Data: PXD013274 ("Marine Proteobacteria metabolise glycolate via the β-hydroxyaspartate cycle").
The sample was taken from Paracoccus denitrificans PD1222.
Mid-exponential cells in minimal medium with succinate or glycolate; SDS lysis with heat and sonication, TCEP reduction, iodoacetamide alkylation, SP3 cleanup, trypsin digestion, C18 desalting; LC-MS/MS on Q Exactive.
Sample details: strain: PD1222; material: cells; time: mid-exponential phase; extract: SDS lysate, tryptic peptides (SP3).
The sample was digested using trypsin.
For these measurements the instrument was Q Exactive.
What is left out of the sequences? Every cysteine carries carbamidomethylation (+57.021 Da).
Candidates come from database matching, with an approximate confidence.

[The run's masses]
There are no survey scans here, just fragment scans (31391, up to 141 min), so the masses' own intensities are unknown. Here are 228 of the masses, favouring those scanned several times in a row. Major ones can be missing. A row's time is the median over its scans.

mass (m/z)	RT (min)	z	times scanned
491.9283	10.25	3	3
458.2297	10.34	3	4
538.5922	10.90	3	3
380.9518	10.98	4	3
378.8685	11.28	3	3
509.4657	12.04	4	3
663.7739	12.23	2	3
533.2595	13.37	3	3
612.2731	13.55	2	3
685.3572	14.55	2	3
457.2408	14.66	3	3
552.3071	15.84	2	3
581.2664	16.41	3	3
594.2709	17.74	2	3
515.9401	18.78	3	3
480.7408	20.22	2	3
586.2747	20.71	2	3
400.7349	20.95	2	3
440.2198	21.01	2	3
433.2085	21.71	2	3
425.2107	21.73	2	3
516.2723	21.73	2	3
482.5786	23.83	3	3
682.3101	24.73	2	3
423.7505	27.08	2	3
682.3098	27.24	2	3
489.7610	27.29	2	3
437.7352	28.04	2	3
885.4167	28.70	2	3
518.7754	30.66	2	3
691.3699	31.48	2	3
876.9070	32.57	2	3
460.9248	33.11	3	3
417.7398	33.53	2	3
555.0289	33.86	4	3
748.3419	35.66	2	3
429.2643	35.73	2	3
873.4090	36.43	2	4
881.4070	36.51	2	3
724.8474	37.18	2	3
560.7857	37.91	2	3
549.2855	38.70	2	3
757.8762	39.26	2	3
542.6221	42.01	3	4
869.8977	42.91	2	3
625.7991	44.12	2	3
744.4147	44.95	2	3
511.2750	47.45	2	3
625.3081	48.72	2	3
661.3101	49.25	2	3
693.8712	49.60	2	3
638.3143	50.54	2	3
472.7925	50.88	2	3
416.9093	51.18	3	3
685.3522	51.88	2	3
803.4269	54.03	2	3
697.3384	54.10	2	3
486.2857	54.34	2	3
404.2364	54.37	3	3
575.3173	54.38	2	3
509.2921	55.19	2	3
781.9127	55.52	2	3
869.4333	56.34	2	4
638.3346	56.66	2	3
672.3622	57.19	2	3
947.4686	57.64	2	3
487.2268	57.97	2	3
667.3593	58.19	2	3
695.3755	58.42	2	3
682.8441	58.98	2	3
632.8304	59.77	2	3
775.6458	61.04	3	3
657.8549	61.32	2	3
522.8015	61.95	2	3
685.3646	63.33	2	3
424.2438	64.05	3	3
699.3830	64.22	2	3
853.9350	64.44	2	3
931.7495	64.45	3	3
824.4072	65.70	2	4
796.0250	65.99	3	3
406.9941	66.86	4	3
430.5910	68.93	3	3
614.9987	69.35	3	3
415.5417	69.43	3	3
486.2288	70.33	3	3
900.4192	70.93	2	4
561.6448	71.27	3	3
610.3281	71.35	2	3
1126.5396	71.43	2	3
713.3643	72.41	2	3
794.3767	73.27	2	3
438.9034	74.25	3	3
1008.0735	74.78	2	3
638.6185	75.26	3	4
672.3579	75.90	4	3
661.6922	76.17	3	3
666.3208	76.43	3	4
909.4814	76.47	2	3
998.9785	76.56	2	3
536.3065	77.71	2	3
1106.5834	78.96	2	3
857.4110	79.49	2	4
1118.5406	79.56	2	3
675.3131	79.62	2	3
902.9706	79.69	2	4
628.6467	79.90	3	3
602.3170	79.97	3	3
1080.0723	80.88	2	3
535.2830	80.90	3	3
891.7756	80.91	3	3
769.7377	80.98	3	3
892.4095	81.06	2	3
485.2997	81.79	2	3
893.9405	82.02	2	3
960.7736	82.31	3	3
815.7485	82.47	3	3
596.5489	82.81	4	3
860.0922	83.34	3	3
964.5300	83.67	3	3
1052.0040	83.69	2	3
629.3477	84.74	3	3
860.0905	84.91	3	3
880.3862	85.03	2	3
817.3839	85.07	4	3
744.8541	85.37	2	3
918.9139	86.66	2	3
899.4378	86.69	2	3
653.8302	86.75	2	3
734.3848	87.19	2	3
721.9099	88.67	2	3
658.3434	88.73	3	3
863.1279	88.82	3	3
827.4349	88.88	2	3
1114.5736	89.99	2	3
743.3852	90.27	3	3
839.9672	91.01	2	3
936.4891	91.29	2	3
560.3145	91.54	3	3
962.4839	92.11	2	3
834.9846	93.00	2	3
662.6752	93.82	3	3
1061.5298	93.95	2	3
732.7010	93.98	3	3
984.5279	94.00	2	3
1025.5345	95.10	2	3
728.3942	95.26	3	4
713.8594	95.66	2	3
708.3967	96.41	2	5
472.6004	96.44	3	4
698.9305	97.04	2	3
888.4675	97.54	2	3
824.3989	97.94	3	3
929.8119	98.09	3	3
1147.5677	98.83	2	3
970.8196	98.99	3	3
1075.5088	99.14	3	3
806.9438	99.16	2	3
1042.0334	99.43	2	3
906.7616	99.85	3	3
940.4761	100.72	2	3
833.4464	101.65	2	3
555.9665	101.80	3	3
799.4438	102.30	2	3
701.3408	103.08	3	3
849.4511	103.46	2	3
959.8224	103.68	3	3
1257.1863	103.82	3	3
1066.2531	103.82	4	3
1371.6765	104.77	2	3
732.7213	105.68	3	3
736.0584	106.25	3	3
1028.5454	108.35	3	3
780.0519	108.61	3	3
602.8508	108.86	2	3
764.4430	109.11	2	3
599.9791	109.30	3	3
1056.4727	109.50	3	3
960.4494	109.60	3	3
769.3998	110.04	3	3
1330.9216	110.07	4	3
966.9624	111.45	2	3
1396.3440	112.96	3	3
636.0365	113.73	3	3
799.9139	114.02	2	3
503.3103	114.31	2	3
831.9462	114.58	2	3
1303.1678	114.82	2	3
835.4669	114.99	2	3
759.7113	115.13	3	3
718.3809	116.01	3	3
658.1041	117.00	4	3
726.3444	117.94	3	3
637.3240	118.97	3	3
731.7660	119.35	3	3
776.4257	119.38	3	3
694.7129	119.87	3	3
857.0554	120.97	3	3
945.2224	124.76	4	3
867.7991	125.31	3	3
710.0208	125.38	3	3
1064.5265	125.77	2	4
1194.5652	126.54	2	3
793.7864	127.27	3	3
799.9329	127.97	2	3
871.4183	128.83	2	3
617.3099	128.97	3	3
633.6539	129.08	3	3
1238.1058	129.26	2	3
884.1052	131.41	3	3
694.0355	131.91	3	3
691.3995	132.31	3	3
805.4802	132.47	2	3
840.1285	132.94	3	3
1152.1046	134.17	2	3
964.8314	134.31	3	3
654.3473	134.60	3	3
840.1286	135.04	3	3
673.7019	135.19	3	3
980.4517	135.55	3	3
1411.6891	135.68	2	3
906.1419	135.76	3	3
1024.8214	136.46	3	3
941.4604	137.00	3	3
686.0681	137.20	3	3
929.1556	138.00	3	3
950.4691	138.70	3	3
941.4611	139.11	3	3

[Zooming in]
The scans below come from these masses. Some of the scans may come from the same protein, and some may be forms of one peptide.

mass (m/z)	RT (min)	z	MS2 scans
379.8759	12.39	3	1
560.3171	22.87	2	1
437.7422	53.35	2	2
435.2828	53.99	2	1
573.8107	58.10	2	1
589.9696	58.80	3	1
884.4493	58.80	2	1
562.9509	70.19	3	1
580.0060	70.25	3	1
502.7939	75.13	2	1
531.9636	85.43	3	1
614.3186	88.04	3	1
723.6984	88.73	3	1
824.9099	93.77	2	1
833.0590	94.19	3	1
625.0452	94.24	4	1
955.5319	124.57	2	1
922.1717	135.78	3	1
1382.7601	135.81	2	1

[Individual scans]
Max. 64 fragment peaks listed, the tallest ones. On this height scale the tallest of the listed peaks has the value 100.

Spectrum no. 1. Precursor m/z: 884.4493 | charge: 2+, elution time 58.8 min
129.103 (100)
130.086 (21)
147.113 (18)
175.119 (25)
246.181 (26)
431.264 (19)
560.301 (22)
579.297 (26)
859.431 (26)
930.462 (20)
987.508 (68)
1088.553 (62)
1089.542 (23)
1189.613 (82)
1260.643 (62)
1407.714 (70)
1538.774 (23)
Annotation:
- 129.103: y(1)-H2O
- 130.086: y(1)-NH3
- 147.113: y(1)
- 246.181: y(2)
- 431.264: y(4)
- 560.301: y(5)
- 579.297: b(5)
- 987.508: y(10)
- 1088.553: y(11)
- 1189.613: y(12)
- 1260.643: y(13)
- 1407.714: y(14)
- 1538.774: y(15)
Proposed peptides:
#1 KTMFATTGAEAVENAVK	99%

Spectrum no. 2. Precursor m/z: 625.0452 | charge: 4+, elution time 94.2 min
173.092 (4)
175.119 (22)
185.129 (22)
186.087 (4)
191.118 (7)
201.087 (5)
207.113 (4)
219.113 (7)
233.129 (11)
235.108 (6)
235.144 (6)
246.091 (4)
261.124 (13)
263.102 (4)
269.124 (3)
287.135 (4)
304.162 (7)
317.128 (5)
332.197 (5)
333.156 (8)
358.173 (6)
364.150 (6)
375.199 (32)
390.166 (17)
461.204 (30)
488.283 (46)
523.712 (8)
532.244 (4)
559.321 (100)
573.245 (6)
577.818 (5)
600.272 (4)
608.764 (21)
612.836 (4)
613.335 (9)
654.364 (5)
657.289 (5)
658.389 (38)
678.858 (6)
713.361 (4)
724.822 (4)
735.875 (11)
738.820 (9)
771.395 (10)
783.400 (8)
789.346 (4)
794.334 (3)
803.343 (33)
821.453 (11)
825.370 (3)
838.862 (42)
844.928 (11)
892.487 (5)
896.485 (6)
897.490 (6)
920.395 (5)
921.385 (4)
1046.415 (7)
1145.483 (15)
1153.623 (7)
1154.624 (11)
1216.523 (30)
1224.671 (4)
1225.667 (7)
Annotation:
- 173.092: EA-CO internal
- 175.119: y(1)
- 201.087: EA internal
- 233.129: PY-CO internal
- 235.108: a(2)
- 261.124: PY internal
- 263.102: b(2)
- 287.135: y(2)-NH3
- 304.162: y(2)
- 358.173: y(3)-NH3
- 364.150: b(3)
- 375.199: y(3)
- 390.166: PYE internal
- 461.204: APYE internal
- 488.283: y(4)
- 523.712: b(8)++
- 559.321: y(5)
- 573.245: b(9)++
- 608.764: b(10)++
- 657.289: b(11)++
- 658.389: y(6)
- 738.820: b(12)++
- 794.334: b(13)-H2O++
- 803.343: b(13)++
- 821.453: y(7)
- 838.862: b(14)++
- 892.487: y(8)
- 920.395: b(15)++
- 1046.415: b(8)
- 1145.483: b(9)
- 1216.523: b(10)
Proposed peptides:
#1 DFTHTCFHVAPYEAYVALAER	99%
Likely interfering peptide: ALFANMAGSLIEHEQIK (3+), giving b(2) 185.129, b(3) 332.197, y(6) 783.400, y(7) 896.485, y(10) 1153.623

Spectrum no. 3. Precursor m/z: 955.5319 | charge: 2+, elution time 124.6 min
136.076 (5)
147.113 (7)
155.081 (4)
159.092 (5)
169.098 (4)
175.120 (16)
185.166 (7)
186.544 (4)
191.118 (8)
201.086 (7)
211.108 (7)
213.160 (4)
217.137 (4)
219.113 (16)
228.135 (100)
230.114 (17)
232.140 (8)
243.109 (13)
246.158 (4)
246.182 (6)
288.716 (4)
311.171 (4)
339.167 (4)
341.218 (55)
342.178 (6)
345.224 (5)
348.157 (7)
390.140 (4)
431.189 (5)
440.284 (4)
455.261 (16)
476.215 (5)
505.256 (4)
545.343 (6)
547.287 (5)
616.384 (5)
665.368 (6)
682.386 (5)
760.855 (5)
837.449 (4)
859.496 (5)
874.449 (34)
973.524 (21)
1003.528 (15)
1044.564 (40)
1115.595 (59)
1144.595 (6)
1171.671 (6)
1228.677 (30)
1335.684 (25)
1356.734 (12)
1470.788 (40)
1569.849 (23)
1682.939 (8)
Annotation:
- 159.092: imm. W
- 175.120: y(1)
- 185.166: IV-CO internal
- 211.108: b(2)-NH3
- 213.160: IV internal
- 228.135: b(2)
- 230.114: TQ internal
- 232.140: y(2)
- 243.109: NQ internal
- 341.218: b(3)
- 342.178: VNQ internal
- 345.224: y(3)
- 440.284: b(4)
- 455.261: QIVN internal
- 665.368: b(6)-NH3
- 682.386: b(6)
- 874.449: y(7)
- 973.524: y(8)
- 1044.564: y(9)
- 1115.595: y(10)
- 1228.677: y(11)
- 1356.734: y(12)
- 1470.788: y(13)
- 1569.849: y(14)
- 1682.939: y(15)
Proposed peptides:
#1 VQIVNQIAAVTQNWLGR	99%

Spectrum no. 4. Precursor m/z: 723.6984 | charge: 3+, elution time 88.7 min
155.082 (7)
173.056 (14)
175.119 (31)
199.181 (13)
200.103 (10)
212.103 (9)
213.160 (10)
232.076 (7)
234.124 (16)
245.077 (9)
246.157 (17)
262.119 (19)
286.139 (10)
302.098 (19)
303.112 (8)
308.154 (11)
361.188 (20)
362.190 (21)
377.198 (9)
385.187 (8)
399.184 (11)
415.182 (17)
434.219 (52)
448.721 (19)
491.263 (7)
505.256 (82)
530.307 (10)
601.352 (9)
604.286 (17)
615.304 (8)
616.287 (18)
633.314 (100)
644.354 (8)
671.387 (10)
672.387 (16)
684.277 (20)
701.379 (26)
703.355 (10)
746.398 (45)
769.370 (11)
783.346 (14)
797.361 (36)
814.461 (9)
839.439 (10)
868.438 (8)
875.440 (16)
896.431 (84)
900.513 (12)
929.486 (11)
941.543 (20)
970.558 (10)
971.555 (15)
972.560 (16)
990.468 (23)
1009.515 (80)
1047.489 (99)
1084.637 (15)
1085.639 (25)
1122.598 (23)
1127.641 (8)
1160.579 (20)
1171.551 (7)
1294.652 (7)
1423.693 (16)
Annotation:
- 173.056: GD internal
- 175.119: y(1)
- 200.103: QA internal
- 213.160: IV internal
- 245.077: DE internal
- 246.157: y(2)
- 286.139: IGD internal
- 302.098: GDE internal
- 377.198: y(3)
- 399.184: b(7)++
- 415.182: IGDE internal
- 434.219: y(4)
- 448.721: b(8)++
- 505.256: y(5)
- 616.287: y(6)-NH3
- 633.314: y(6)
- 684.277: b(6)
- 746.398: y(7)
- 769.370: a(7)
- 797.361: b(7)
- 868.438: b(16)++
- 875.440: y(8)
- 896.431: b(8)
- 990.468: y(9)
- 1009.515: b(9)
- 1047.489: y(10)
- 1122.598: b(10)
- 1160.579: y(11)
- 1294.652: b(12)
- 1423.693: b(13)
Proposed peptides:
#1 ICDTHGIVLIGDEIQAGMAR	99%

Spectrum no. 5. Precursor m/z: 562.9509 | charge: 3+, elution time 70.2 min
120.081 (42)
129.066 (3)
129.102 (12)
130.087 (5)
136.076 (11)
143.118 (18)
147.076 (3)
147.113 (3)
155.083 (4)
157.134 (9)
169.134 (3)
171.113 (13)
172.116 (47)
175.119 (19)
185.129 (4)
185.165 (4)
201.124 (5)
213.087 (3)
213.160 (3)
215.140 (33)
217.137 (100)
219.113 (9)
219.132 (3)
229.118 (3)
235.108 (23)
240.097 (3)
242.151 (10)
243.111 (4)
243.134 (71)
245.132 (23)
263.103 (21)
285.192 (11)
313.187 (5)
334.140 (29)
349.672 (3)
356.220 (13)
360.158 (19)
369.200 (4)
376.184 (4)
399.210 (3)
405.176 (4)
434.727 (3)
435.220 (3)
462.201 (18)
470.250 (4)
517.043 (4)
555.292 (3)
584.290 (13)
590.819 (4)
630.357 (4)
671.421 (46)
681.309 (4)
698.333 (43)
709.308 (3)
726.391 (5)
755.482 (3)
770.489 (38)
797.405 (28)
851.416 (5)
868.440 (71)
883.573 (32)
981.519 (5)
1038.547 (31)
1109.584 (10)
Annotation:
- 120.081: imm. F
- 129.066: AG internal
- 143.118: GI-CO internal
- 157.134: IA-CO internal
- 171.113: GI internal
- 175.119: y(1)
- 185.129: IA internal
- 201.124: LD-CO internal
- 217.137: a(2)
- 219.113: FA internal
- 229.118: LD internal
- 235.108: DF-CO internal
- 242.151: AGI internal
- 245.132: b(2)
- 263.103: DF internal
- 313.187: AAGI internal
- 334.140: DFA internal
- 349.672: y(6)++
- 360.158: b(3)
- 369.200: y(3)
- 376.184: LDF internal
- 399.210: y(7)++
- 405.176: DFAA internal
- 434.727: y(8)++
- 470.250: y(4)
- 555.292: y(11)++
- 584.290: y(5)
- 590.819: y(12)++
- 681.309: y(6)-NH3
- 698.333: y(6)
- 797.405: y(7)
- 851.416: y(8)-NH3
- 868.440: y(8)
- 981.519: y(9)
- 1038.547: y(10)
- 1109.584: y(11)
Proposed peptides:
#1 MLDFAAGIAVNNTGHR	99%

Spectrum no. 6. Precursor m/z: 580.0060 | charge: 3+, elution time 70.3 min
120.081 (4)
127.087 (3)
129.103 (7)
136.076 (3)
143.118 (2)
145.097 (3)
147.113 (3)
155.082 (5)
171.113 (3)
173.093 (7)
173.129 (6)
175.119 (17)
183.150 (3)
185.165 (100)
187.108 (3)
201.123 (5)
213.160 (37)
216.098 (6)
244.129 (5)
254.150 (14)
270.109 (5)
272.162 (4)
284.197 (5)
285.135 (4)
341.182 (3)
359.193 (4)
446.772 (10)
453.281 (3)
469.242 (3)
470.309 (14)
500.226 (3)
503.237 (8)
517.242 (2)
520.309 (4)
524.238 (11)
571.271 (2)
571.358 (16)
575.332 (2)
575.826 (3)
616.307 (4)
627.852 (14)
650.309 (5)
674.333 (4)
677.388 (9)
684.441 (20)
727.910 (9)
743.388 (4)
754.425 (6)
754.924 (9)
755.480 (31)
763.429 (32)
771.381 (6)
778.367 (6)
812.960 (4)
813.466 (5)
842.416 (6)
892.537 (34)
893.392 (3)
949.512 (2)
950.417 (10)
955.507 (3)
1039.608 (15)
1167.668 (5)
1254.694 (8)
Annotation:
- 120.081: imm. F
- 143.118: VA-CO internal
- 145.097: AT-CO internal
- 155.082: AT-H2O internal
- 171.113: VA internal
- 173.093: AT internal
- 173.129: TV-CO internal
- 175.119: y(1)
- 185.165: a(2)
- 187.108: VS internal
- 201.123: TV internal
- 213.160: b(2)
- 216.098: SQ internal
- 254.150: VAT-H2O internal
- 272.162: VAT internal
- 284.197: b(3)
- 285.135: FH internal
- 359.193: ATVS internal
- 446.772: y(8)++
- 453.281: y(4)-NH3
- 470.309: y(4)
- 500.226: SQFH internal
- 520.309: y(9)++
- 571.358: y(5)
- 627.852: y(11)++
- 677.388: y(12)++
- 684.441: y(6)
- 727.910: y(13)++
- 754.425: y(14)-H2O++
- 754.924: y(14)-H2O++ M+1
- 755.480: y(7)
- 763.429: y(14)++
- 812.960: y(15)++
- 813.466: y(15)++ M+1
- 892.537: y(8)
- 1039.608: y(9)
- 1254.694: y(11)
Proposed peptides:
#1 IVATVSQFHAITPVVR	99%

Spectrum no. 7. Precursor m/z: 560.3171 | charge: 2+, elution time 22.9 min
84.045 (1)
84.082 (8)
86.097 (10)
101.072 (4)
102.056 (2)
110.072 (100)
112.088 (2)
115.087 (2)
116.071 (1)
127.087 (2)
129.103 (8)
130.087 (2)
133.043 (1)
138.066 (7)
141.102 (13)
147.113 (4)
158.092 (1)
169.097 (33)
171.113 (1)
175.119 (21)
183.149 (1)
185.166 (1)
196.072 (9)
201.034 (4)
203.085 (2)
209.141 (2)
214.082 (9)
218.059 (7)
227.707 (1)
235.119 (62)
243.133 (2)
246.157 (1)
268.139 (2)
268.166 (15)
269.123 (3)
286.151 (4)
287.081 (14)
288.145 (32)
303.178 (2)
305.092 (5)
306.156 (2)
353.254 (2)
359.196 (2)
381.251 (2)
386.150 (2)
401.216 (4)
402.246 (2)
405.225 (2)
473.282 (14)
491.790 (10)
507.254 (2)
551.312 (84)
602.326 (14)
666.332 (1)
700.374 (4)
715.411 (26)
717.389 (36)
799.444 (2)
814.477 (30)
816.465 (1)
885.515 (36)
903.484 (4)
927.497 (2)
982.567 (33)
Annotation:
- 84.045: imm. E-H2O
- 86.097: imm. L/I
- 101.072: imm. Q
- 102.056: imm. E
- 110.072: imm. H
- 112.088: imm. R-NH3
- 141.102: PA-CO internal
- 158.092: y(1)-NH3
- 169.097: PA internal
- 171.113: AV internal
- 175.119: y(1)
- 235.119: b(2)
- 243.133: IE internal
- 268.166: PAV internal
- 286.151: y(2)-NH3
- 288.145: b(3)-H2O
- 303.178: y(2)
- 306.156: b(3)
- 381.251: PAVI internal
- 402.246: y(3)
- 405.225: b(4)
- 473.282: y(4)
- 491.790: y(9)++
- 551.312: precursor-H2O++
- 602.326: y(5)
- 700.374: b(7)-H2O
- 715.411: y(6)
- 799.444: b(8)-H2O
- 814.477: y(7)
- 885.515: y(8)
- 927.497: b(9)-H2O
- 982.567: y(9)
Proposed peptides:
#1 HPAVIEAVQR	99%

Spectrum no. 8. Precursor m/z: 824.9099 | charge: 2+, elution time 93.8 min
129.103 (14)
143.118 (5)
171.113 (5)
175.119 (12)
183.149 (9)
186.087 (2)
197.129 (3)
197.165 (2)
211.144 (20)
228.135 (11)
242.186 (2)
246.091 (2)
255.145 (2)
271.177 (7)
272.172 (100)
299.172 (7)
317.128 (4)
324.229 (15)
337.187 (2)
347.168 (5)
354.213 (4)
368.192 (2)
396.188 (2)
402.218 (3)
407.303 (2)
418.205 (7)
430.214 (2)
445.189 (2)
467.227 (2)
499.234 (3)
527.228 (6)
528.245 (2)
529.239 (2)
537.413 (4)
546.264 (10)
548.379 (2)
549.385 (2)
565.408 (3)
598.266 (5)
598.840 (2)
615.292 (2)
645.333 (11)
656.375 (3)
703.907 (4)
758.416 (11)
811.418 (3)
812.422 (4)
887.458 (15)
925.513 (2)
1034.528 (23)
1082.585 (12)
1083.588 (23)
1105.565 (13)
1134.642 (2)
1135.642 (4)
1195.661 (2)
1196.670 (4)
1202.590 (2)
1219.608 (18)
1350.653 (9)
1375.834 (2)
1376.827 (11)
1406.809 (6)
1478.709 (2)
Annotation:
- 143.118: a(2)
- 171.113: b(2)
- 175.119: y(1)
- 228.135: b(3)
- 271.177: a(4)
- 299.172: b(4)
- 317.128: AMN internal
- 347.168: y(3)
- 402.218: a(5)
- 418.205: y(4)
- 430.214: b(5)
- 527.228: b(6)-NH3
- 529.239: y(5)-NH3
- 546.264: y(5)
- 598.266: b(7)-NH3
- 615.292: b(7)
- 645.333: y(6)
- 758.416: y(7)
- 887.458: y(8)
- 1034.528: y(9)
- 1105.565: y(10)
- 1202.590: y(11)-NH3
- 1219.608: y(11)
- 1350.653: y(12)
- 1478.709: y(14)
Proposed peptides:
#1 GLGAMNAFELVQAGDR	99%

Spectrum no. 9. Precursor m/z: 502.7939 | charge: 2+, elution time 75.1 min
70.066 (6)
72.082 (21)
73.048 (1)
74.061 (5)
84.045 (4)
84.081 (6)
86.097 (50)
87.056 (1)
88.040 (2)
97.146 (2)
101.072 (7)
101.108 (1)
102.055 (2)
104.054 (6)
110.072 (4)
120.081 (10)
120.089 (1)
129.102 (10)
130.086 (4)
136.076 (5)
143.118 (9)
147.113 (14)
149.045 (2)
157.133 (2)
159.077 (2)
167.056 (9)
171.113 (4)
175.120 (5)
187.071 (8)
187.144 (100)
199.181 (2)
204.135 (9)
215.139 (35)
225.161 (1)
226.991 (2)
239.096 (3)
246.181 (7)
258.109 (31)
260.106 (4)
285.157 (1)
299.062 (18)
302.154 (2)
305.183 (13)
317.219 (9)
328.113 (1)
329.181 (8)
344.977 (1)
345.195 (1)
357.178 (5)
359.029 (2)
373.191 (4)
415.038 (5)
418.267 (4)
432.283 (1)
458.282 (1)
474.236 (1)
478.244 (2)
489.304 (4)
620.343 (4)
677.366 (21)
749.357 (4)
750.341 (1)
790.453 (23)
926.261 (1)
Annotation:
- 74.061: a(1)
- 84.081: imm. K-NH3
- 86.097: imm. L/I
- 101.108: imm. K
- 104.054: imm. M
- 129.102: y(1)-H2O
- 130.086: y(1)-NH3
- 143.118: LG-CO internal
- 147.113: y(1)
- 159.077: TG internal
- 171.113: LG internal
- 187.144: a(2)
- 204.135: y(2)
- 215.139: b(2)
- 260.106: GMA internal
- 302.154: LGM internal
- 305.183: y(3)
- 373.191: LGMA internal
- 418.267: y(4)
- 489.304: y(5)
- 620.343: y(6)
- 677.366: y(7)
- 790.453: y(8)
Proposed peptides:
#1 TLLGMALTGK	99%

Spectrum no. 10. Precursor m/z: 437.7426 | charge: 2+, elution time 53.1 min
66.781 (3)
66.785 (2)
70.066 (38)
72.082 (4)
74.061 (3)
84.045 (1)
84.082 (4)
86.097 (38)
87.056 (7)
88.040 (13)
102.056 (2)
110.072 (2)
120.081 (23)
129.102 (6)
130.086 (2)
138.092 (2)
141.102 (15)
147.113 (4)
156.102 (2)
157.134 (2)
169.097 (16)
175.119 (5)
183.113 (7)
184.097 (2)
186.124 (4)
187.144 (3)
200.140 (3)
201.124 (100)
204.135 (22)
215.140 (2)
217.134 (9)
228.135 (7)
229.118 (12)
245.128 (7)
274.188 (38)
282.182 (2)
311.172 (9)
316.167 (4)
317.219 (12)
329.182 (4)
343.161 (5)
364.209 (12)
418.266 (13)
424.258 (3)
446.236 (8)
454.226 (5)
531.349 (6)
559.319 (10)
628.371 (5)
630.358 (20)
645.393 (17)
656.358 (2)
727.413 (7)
Annotation:
- 70.066: imm. P
- 72.082: imm. V
- 86.097: imm. L/I
- 88.040: imm. D
- 120.081: imm. F
- 141.102: PA-CO internal
- 169.097: PA internal
- 175.119: y(1)
- 217.134: a(2)
- 245.128: b(2)
- 274.188: y(2)
- 282.182: PAI internal
- 316.167: b(3)
- 364.209: y(7)++
- 446.236: y(4)
- 559.319: y(5)
- 630.358: y(6)
- 727.413: y(7)
Proposed peptides:
#1 FPAIGDVR	99%
Likely interfering peptide: DLNLTIGK (2+), giving y(1) 147.113, y(2) 204.135, b(2) 229.118, y(3) 317.219, b(3) 343.161, y(4) 418.266, y(5) 531.349, y(6) 645.393

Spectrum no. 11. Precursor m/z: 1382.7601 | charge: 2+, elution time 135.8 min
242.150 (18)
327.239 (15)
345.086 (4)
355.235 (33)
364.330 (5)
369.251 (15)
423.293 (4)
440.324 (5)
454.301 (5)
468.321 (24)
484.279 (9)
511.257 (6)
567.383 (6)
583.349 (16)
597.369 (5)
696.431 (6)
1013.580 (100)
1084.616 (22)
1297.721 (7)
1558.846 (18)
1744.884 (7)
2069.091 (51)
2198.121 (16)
Annotation:
- 242.150: b(3)
- 327.239: a(4)
- 355.235: b(4)
- 369.251: AAII internal
- 440.324: a(5)
- 468.321: b(5)
- 567.383: b(6)
- 696.431: b(7)
- 1013.580: y(9)
- 1084.616: y(10)
- 1297.721: y(12)
- 1558.846: y(15)
- 1744.884: y(17)
- 2069.091: y(20)
- 2198.121: y(21)
Proposed peptides:
#1 VAAIIVEPVQGEGGFNVAPPEFLAALR	90%

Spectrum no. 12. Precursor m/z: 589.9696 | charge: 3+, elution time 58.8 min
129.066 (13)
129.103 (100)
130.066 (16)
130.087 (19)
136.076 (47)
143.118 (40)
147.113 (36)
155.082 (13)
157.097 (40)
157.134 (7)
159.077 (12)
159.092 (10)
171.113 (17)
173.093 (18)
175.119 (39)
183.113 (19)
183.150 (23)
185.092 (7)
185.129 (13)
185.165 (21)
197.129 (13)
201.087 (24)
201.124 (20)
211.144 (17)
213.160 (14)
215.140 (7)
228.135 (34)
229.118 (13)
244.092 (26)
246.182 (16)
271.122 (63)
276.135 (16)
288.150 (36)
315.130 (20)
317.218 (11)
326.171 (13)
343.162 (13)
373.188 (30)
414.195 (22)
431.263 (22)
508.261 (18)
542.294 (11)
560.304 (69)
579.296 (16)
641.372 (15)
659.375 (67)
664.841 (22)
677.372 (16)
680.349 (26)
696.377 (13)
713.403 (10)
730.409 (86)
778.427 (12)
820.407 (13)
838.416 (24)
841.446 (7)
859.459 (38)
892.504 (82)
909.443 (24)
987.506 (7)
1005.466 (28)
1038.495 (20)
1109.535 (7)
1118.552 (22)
Same neutral mass as scan 1, at another charge and at about the same time. Recurring here: that scan's b(5), y(1), y(2), y(4), y(5) and y(10).
Annotation:
- 129.103: y(1)-H2O
- 130.087: y(1)-NH3
- 147.113: y(1)
- 246.182: y(2)
- 315.130: ENA internal
- 317.218: y(3)
- 343.162: VEN internal
- 431.263: y(4)
- 508.261: b(4)
- 542.294: y(5)-H2O
- 560.304: y(5)
- 579.296: b(5)
- 641.372: y(6)-H2O
- 659.375: y(6)
- 680.349: b(6)
- 730.409: y(7)
- 820.407: y(16)++
- 838.416: b(8)
- 841.446: y(8)-H2O
- 859.459: y(8)
- 909.443: b(9)
- 987.506: y(10)
- 1038.495: b(10)
- 1109.535: b(11)
Proposed peptides:
#1 KTMFATTGAEAVENAVK	99%

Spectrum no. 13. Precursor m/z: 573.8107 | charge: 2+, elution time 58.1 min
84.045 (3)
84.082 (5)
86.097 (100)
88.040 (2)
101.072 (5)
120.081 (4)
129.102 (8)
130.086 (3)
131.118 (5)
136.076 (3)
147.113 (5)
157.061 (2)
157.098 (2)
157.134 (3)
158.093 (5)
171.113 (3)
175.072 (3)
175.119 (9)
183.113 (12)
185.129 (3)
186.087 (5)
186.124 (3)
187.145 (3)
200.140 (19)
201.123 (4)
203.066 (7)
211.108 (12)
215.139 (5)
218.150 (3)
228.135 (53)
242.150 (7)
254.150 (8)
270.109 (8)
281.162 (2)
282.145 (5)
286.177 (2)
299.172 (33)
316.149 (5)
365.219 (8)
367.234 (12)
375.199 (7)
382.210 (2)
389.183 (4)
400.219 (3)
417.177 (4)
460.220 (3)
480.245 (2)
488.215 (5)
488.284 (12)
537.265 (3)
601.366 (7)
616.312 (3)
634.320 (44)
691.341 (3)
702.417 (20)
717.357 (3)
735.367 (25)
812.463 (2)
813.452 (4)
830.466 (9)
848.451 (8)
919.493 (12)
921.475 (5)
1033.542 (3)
Annotation:
- 84.082: imm. K-NH3
- 86.097: imm. L/I
- 88.040: imm. D
- 120.081: imm. F
- 129.102: y(1)-H2O
- 130.086: y(1)-NH3
- 147.113: y(1)
- 157.134: AL-CO internal
- 158.093: NA-CO internal
- 185.129: AL internal
- 186.087: NA internal
- 187.145: LT-CO internal
- 200.140: a(2)
- 201.123: y(2)-NH3
- 211.108: b(2)-NH3
- 215.139: LT internal
- 218.150: y(2)
- 228.135: b(2)
- 270.109: PGD internal
- 281.162: b(3)-H2O
- 282.145: b(3)-NH3
- 286.177: ALT internal
- 299.172: b(3)
- 365.219: y(3)
- 400.219: NALT internal
- 417.177: PGDF internal
- 480.245: y(4)
- 488.215: PGDFA internal
- 537.265: y(5)
- 616.312: y(6)-H2O
- 634.320: y(6)
- 717.357: y(7)-H2O
- 735.367: y(7)
- 848.451: y(8)
- 919.493: y(9)
Proposed peptides:
#1 LNALTPGDFAK	99%

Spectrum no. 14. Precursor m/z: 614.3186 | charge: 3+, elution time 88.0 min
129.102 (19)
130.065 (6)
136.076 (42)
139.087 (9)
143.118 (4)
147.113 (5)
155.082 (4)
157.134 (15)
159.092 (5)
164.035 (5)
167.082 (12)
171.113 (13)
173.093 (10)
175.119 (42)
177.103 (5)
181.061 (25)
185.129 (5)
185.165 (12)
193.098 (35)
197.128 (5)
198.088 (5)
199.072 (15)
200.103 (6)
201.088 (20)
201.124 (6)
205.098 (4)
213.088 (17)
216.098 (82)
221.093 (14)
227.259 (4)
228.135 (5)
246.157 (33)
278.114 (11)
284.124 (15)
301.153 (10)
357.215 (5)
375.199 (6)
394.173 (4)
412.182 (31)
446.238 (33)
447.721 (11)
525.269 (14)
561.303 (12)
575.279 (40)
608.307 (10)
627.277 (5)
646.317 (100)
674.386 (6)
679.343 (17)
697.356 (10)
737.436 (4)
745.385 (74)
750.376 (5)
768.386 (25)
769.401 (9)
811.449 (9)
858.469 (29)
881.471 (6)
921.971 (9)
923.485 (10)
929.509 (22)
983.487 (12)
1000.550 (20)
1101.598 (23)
Annotation:
- 143.118: VA-CO internal
- 155.082: TA-H2O internal
- 157.134: AI-CO internal
- 171.113: VA internal
- 173.093: TA internal
- 175.119: y(1)
- 185.129: AI internal
- 198.088: b(2)-H2O
- 199.072: b(2)-NH3
- 200.103: AQ internal
- 201.088: AE internal
- 213.088: PD internal
- 216.098: b(2)
- 246.157: y(2)
- 284.124: PDA internal
- 357.215: LTAA internal
- 375.199: y(3)
- 412.182: QPDA internal
- 446.238: y(4)
- 525.269: PDAQL internal
- 575.279: y(5)
- 627.277: b(6)
- 646.317: y(6)
- 745.385: y(7)
- 858.469: y(8)
- 929.509: y(9)
- 983.487: b(10)
- 1000.550: y(10)
- 1101.598: y(11)
Proposed peptides:
#1 SQPDAQLTAAIVAEAEAR	99%
Likely interfering peptide: GYGFIAPDDGGKDVFVHISAVER (4+), giving b(2) 221.093, b(3) 278.114, y(5) 561.303, y(6) 674.386, y(7) 811.449

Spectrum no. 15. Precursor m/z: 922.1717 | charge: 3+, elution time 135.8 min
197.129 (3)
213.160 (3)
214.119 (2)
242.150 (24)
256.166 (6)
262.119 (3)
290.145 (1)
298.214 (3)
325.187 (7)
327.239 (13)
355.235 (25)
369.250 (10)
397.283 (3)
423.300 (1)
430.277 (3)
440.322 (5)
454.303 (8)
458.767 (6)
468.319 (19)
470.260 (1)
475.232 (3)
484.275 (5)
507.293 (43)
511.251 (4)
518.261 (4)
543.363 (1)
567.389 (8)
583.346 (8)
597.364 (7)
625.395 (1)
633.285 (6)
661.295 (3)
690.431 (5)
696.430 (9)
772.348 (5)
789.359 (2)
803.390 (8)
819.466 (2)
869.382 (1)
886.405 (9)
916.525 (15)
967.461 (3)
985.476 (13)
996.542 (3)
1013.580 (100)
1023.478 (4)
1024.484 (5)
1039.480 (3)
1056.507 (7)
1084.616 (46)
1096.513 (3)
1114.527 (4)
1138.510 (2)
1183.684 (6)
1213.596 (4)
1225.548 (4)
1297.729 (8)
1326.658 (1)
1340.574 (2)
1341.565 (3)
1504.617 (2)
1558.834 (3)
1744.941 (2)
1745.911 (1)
The same neutral mass as scan 11, at another charge and at about the same time. Recurring here: that scan's b(4), b(5), b(6), b(7), y(9), y(10), y(12) and y(15).
Annotation:
- 197.129: PV internal
- 213.160: IV internal
- 214.119: NV internal
- 242.150: b(3)
- 256.166: AAI internal
- 262.119: FN internal
- 298.214: AII internal
- 325.187: PVQ internal
- 327.239: a(4)
- 355.235: b(4)
- 369.250: AAII internal
- 397.283: AIIV internal
- 430.277: y(4)
- 440.322: a(5)
- 458.767: y(8)++
- 468.319: b(5)
- 507.293: y(9)++
- 511.251: PVQGE internal
- 543.363: y(5)
- 567.389: b(6)
- 583.346: y(11)-H2O++
- 690.431: y(6)
- 696.430: b(7)
- 819.466: y(7)
- 916.525: y(8)
- 1013.580: y(9)
- 1084.616: y(10)
- 1183.684: y(11)
- 1297.729: y(12)
- 1558.834: y(15)
Proposed peptides:
#1 VAAIIVEPVQGEGGFNVAPPEFLAALR	99%

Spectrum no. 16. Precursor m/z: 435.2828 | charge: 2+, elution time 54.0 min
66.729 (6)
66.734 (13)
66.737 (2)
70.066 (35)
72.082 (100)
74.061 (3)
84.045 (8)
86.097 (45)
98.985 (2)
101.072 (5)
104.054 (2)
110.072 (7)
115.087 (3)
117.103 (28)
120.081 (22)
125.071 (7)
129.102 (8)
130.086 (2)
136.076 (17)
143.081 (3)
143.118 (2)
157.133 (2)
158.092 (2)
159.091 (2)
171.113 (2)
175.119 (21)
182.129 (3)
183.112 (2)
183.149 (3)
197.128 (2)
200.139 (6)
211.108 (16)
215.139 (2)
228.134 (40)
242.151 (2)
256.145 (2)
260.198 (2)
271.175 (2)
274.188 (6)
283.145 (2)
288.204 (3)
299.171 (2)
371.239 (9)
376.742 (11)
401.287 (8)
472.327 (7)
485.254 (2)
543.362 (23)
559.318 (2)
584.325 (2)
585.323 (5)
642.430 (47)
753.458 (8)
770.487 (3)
Annotation:
- 72.082: imm. V
- 84.045: imm. Q-NH3
- 86.097: imm. L/I
- 101.072: imm. Q
- 115.087: AA-CO internal
- 143.081: AA internal
- 143.118: VA-CO internal
- 158.092: y(1)-NH3
- 171.113: VA internal
- 175.119: y(1)
- 200.139: a(2)
- 211.108: b(2)-NH3
- 228.134: b(2)
- 242.151: VAA internal
- 271.175: y(2)-NH3
- 288.204: y(2)
- 299.171: QVA internal
- 401.287: y(3)
- 472.327: y(4)
- 543.362: y(5)
- 642.430: y(6)
- 753.458: y(7)-NH3
- 770.487: y(7)
Proposed peptides:
#1 VQVAAILR	99%

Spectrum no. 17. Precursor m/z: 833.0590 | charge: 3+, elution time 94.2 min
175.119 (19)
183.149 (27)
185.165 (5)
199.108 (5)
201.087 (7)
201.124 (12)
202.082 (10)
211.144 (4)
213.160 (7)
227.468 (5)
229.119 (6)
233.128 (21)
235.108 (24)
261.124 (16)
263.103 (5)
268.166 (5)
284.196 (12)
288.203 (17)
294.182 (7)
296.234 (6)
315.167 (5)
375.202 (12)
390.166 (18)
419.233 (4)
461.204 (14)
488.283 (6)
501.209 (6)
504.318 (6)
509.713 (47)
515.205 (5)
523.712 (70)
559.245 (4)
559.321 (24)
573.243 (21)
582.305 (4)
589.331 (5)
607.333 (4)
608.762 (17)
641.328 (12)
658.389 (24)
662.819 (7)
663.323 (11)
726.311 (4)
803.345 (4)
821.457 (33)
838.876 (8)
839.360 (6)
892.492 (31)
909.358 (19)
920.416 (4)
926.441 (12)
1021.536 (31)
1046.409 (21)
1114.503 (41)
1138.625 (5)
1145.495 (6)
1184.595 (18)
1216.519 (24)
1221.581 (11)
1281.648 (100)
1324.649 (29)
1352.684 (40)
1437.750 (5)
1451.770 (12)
Same neutral mass as scan 2, in a different charge state and at about the same time. Recurring here: that scan's b(13)++, y(1), y(3), y(4), y(5), y(6), y(7) and y(8).
Annotation:
- 175.119: y(1)
- 201.087: EA internal
- 233.128: PY-CO internal
- 235.108: a(2)
- 261.124: PY internal
- 263.103: b(2)
- 268.166: VAP internal
- 284.196: VAL internal
- 375.202: y(3)
- 390.166: PYE internal
- 461.204: APYE internal
- 488.283: y(4)
- 501.209: b(4)
- 523.712: b(8)++
- 559.321: y(5)
- 573.243: b(9)++
- 608.762: b(10)++
- 641.328: y(11)++
- 658.389: y(6)
- 803.345: b(13)++
- 821.457: y(7)
- 892.492: y(8)
- 909.358: b(7)
- 1021.536: y(9)
- 1046.409: b(8)
- 1145.495: b(9)
- 1184.595: y(10)
- 1216.519: b(10)
- 1281.648: y(11)
- 1352.684: y(12)
- 1451.770: y(13)
Proposed peptides:
#1 DFTHTCFHVAPYEAYVALAER	99%

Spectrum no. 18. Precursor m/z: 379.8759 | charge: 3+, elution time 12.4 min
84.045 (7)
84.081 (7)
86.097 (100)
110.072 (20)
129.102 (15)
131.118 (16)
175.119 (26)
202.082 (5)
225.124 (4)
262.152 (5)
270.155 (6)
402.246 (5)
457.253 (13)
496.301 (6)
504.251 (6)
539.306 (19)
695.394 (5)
Annotation:
- 84.045: imm. Q-NH3
- 86.097: imm. L/I
- 110.072: imm. H
- 175.119: y(1)
- 202.082: NS internal
- 225.124: b(2)-NH3
- 270.155: y(4)++
- 402.246: y(3)
- 504.251: y(9)-NH3++
- 539.306: y(4)
- 695.394: y(6)
Proposed peptides:
#1 LQNSGVHNIR	90%

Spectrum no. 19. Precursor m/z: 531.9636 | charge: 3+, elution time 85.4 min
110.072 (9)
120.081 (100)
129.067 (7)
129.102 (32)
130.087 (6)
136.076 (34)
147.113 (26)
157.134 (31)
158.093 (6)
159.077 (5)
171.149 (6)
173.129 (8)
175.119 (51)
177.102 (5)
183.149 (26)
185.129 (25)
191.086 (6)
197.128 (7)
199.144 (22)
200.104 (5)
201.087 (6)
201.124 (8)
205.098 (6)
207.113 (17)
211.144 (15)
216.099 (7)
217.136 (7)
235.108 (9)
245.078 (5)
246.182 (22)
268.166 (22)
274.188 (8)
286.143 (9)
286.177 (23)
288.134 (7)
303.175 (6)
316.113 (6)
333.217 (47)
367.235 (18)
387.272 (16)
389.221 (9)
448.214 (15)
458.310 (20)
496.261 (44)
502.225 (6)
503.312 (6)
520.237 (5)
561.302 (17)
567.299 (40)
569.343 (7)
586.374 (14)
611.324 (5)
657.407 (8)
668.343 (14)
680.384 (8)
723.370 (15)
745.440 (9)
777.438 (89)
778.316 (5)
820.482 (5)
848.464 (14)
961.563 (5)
Annotation:
- 110.072: imm. H
- 120.081: imm. F
- 157.134: a(2)
- 158.093: y(1)-NH3
- 159.077: AS internal
- 175.119: y(1)
- 183.149: LP-CO internal
- 185.129: b(2)
- 207.113: SF-CO internal
- 211.144: LP internal
- 235.108: SF internal
- 389.221: y(7)++
- 496.261: y(4)
- 567.299: y(5)
- 680.384: y(6)
- 777.438: y(7)
- 961.563: y(9)
Proposed peptides:
#1 IASFVDALPLAPSHR	99%

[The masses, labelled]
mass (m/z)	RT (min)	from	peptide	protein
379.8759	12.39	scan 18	LQNSGVHNIR	Lipoprotein (A1B3I8)
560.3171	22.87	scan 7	HPAVIEAVQR	5-aminovalerate transaminase (A1BAD4)
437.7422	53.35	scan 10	FPAIGDVR	5-aminovalerate transaminase (A1BAD4)
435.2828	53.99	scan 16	VQVAAILR	Lipoprotein (A1B3I8)
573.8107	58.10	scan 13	LNALTPGDFAK	5-aminovalerate transaminase (A1BAD4)
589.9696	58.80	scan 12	KTMFATTGAEAVENAVK	5-aminovalerate transaminase (A1BAD4)
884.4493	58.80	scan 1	KTMFATTGAEAVENAVK	5-aminovalerate transaminase (A1BAD4)
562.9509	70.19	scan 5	MLDFAAGIAVNNTGHR	5-aminovalerate transaminase (A1BAD4)
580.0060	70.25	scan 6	IVATVSQFHAITPVVR	Lipoprotein (A1B3I8)
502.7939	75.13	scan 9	TLLGMALTGK	5-aminovalerate transaminase (A1BAD4)
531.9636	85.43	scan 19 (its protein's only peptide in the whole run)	IASFVDALPLAPSHR	Methyltransferase type 12 (A1B7C7) (rests on one peptide)
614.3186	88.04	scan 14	SQPDAQLTAAIVAEAEAR	5-aminovalerate transaminase (A1BAD4)
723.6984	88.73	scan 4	ICDTHGIVLIGDEIQAGMAR	5-aminovalerate transaminase (A1BAD4)
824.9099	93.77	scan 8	GLGAMNAFELVQAGDR	5-aminovalerate transaminase (A1BAD4)
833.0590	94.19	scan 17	DFTHTCFHVAPYEAYVALAER	5-aminovalerate transaminase (A1BAD4)
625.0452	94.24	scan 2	DFTHTCFHVAPYEAYVALAER	5-aminovalerate transaminase (A1BAD4)
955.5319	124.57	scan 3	VQIVNQIAAVTQNWLGR	Lipoprotein (A1B3I8)
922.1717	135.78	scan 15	VAAIIVEPVQGEGGFNVAPPEFLAALR	5-aminovalerate transaminase (A1BAD4)
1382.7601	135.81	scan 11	VAAIIVEPVQGEGGFNVAPPEFLAALR	5-aminovalerate transaminase (A1BAD4)

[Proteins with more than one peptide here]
- Scans 1, 2, 4, 5, 7, 8, 9, 10, 11, 12, 13, 14, 15 and 17: 11 peptides of 5-aminovalerate transaminase (Pden_4414, A1BAD4). These scans cover residues 41-66, 70-118, 140-149, 198-224, 226-245 and 340-381 of its 426 residues.
- Scans 3, 6, 16 and 18: 4 peptides of Lipoprotein (Pden_1990, A1B3I8). These scans cover residues 76-83, 101-116, 119-128 and 172-188 of its 201 residues.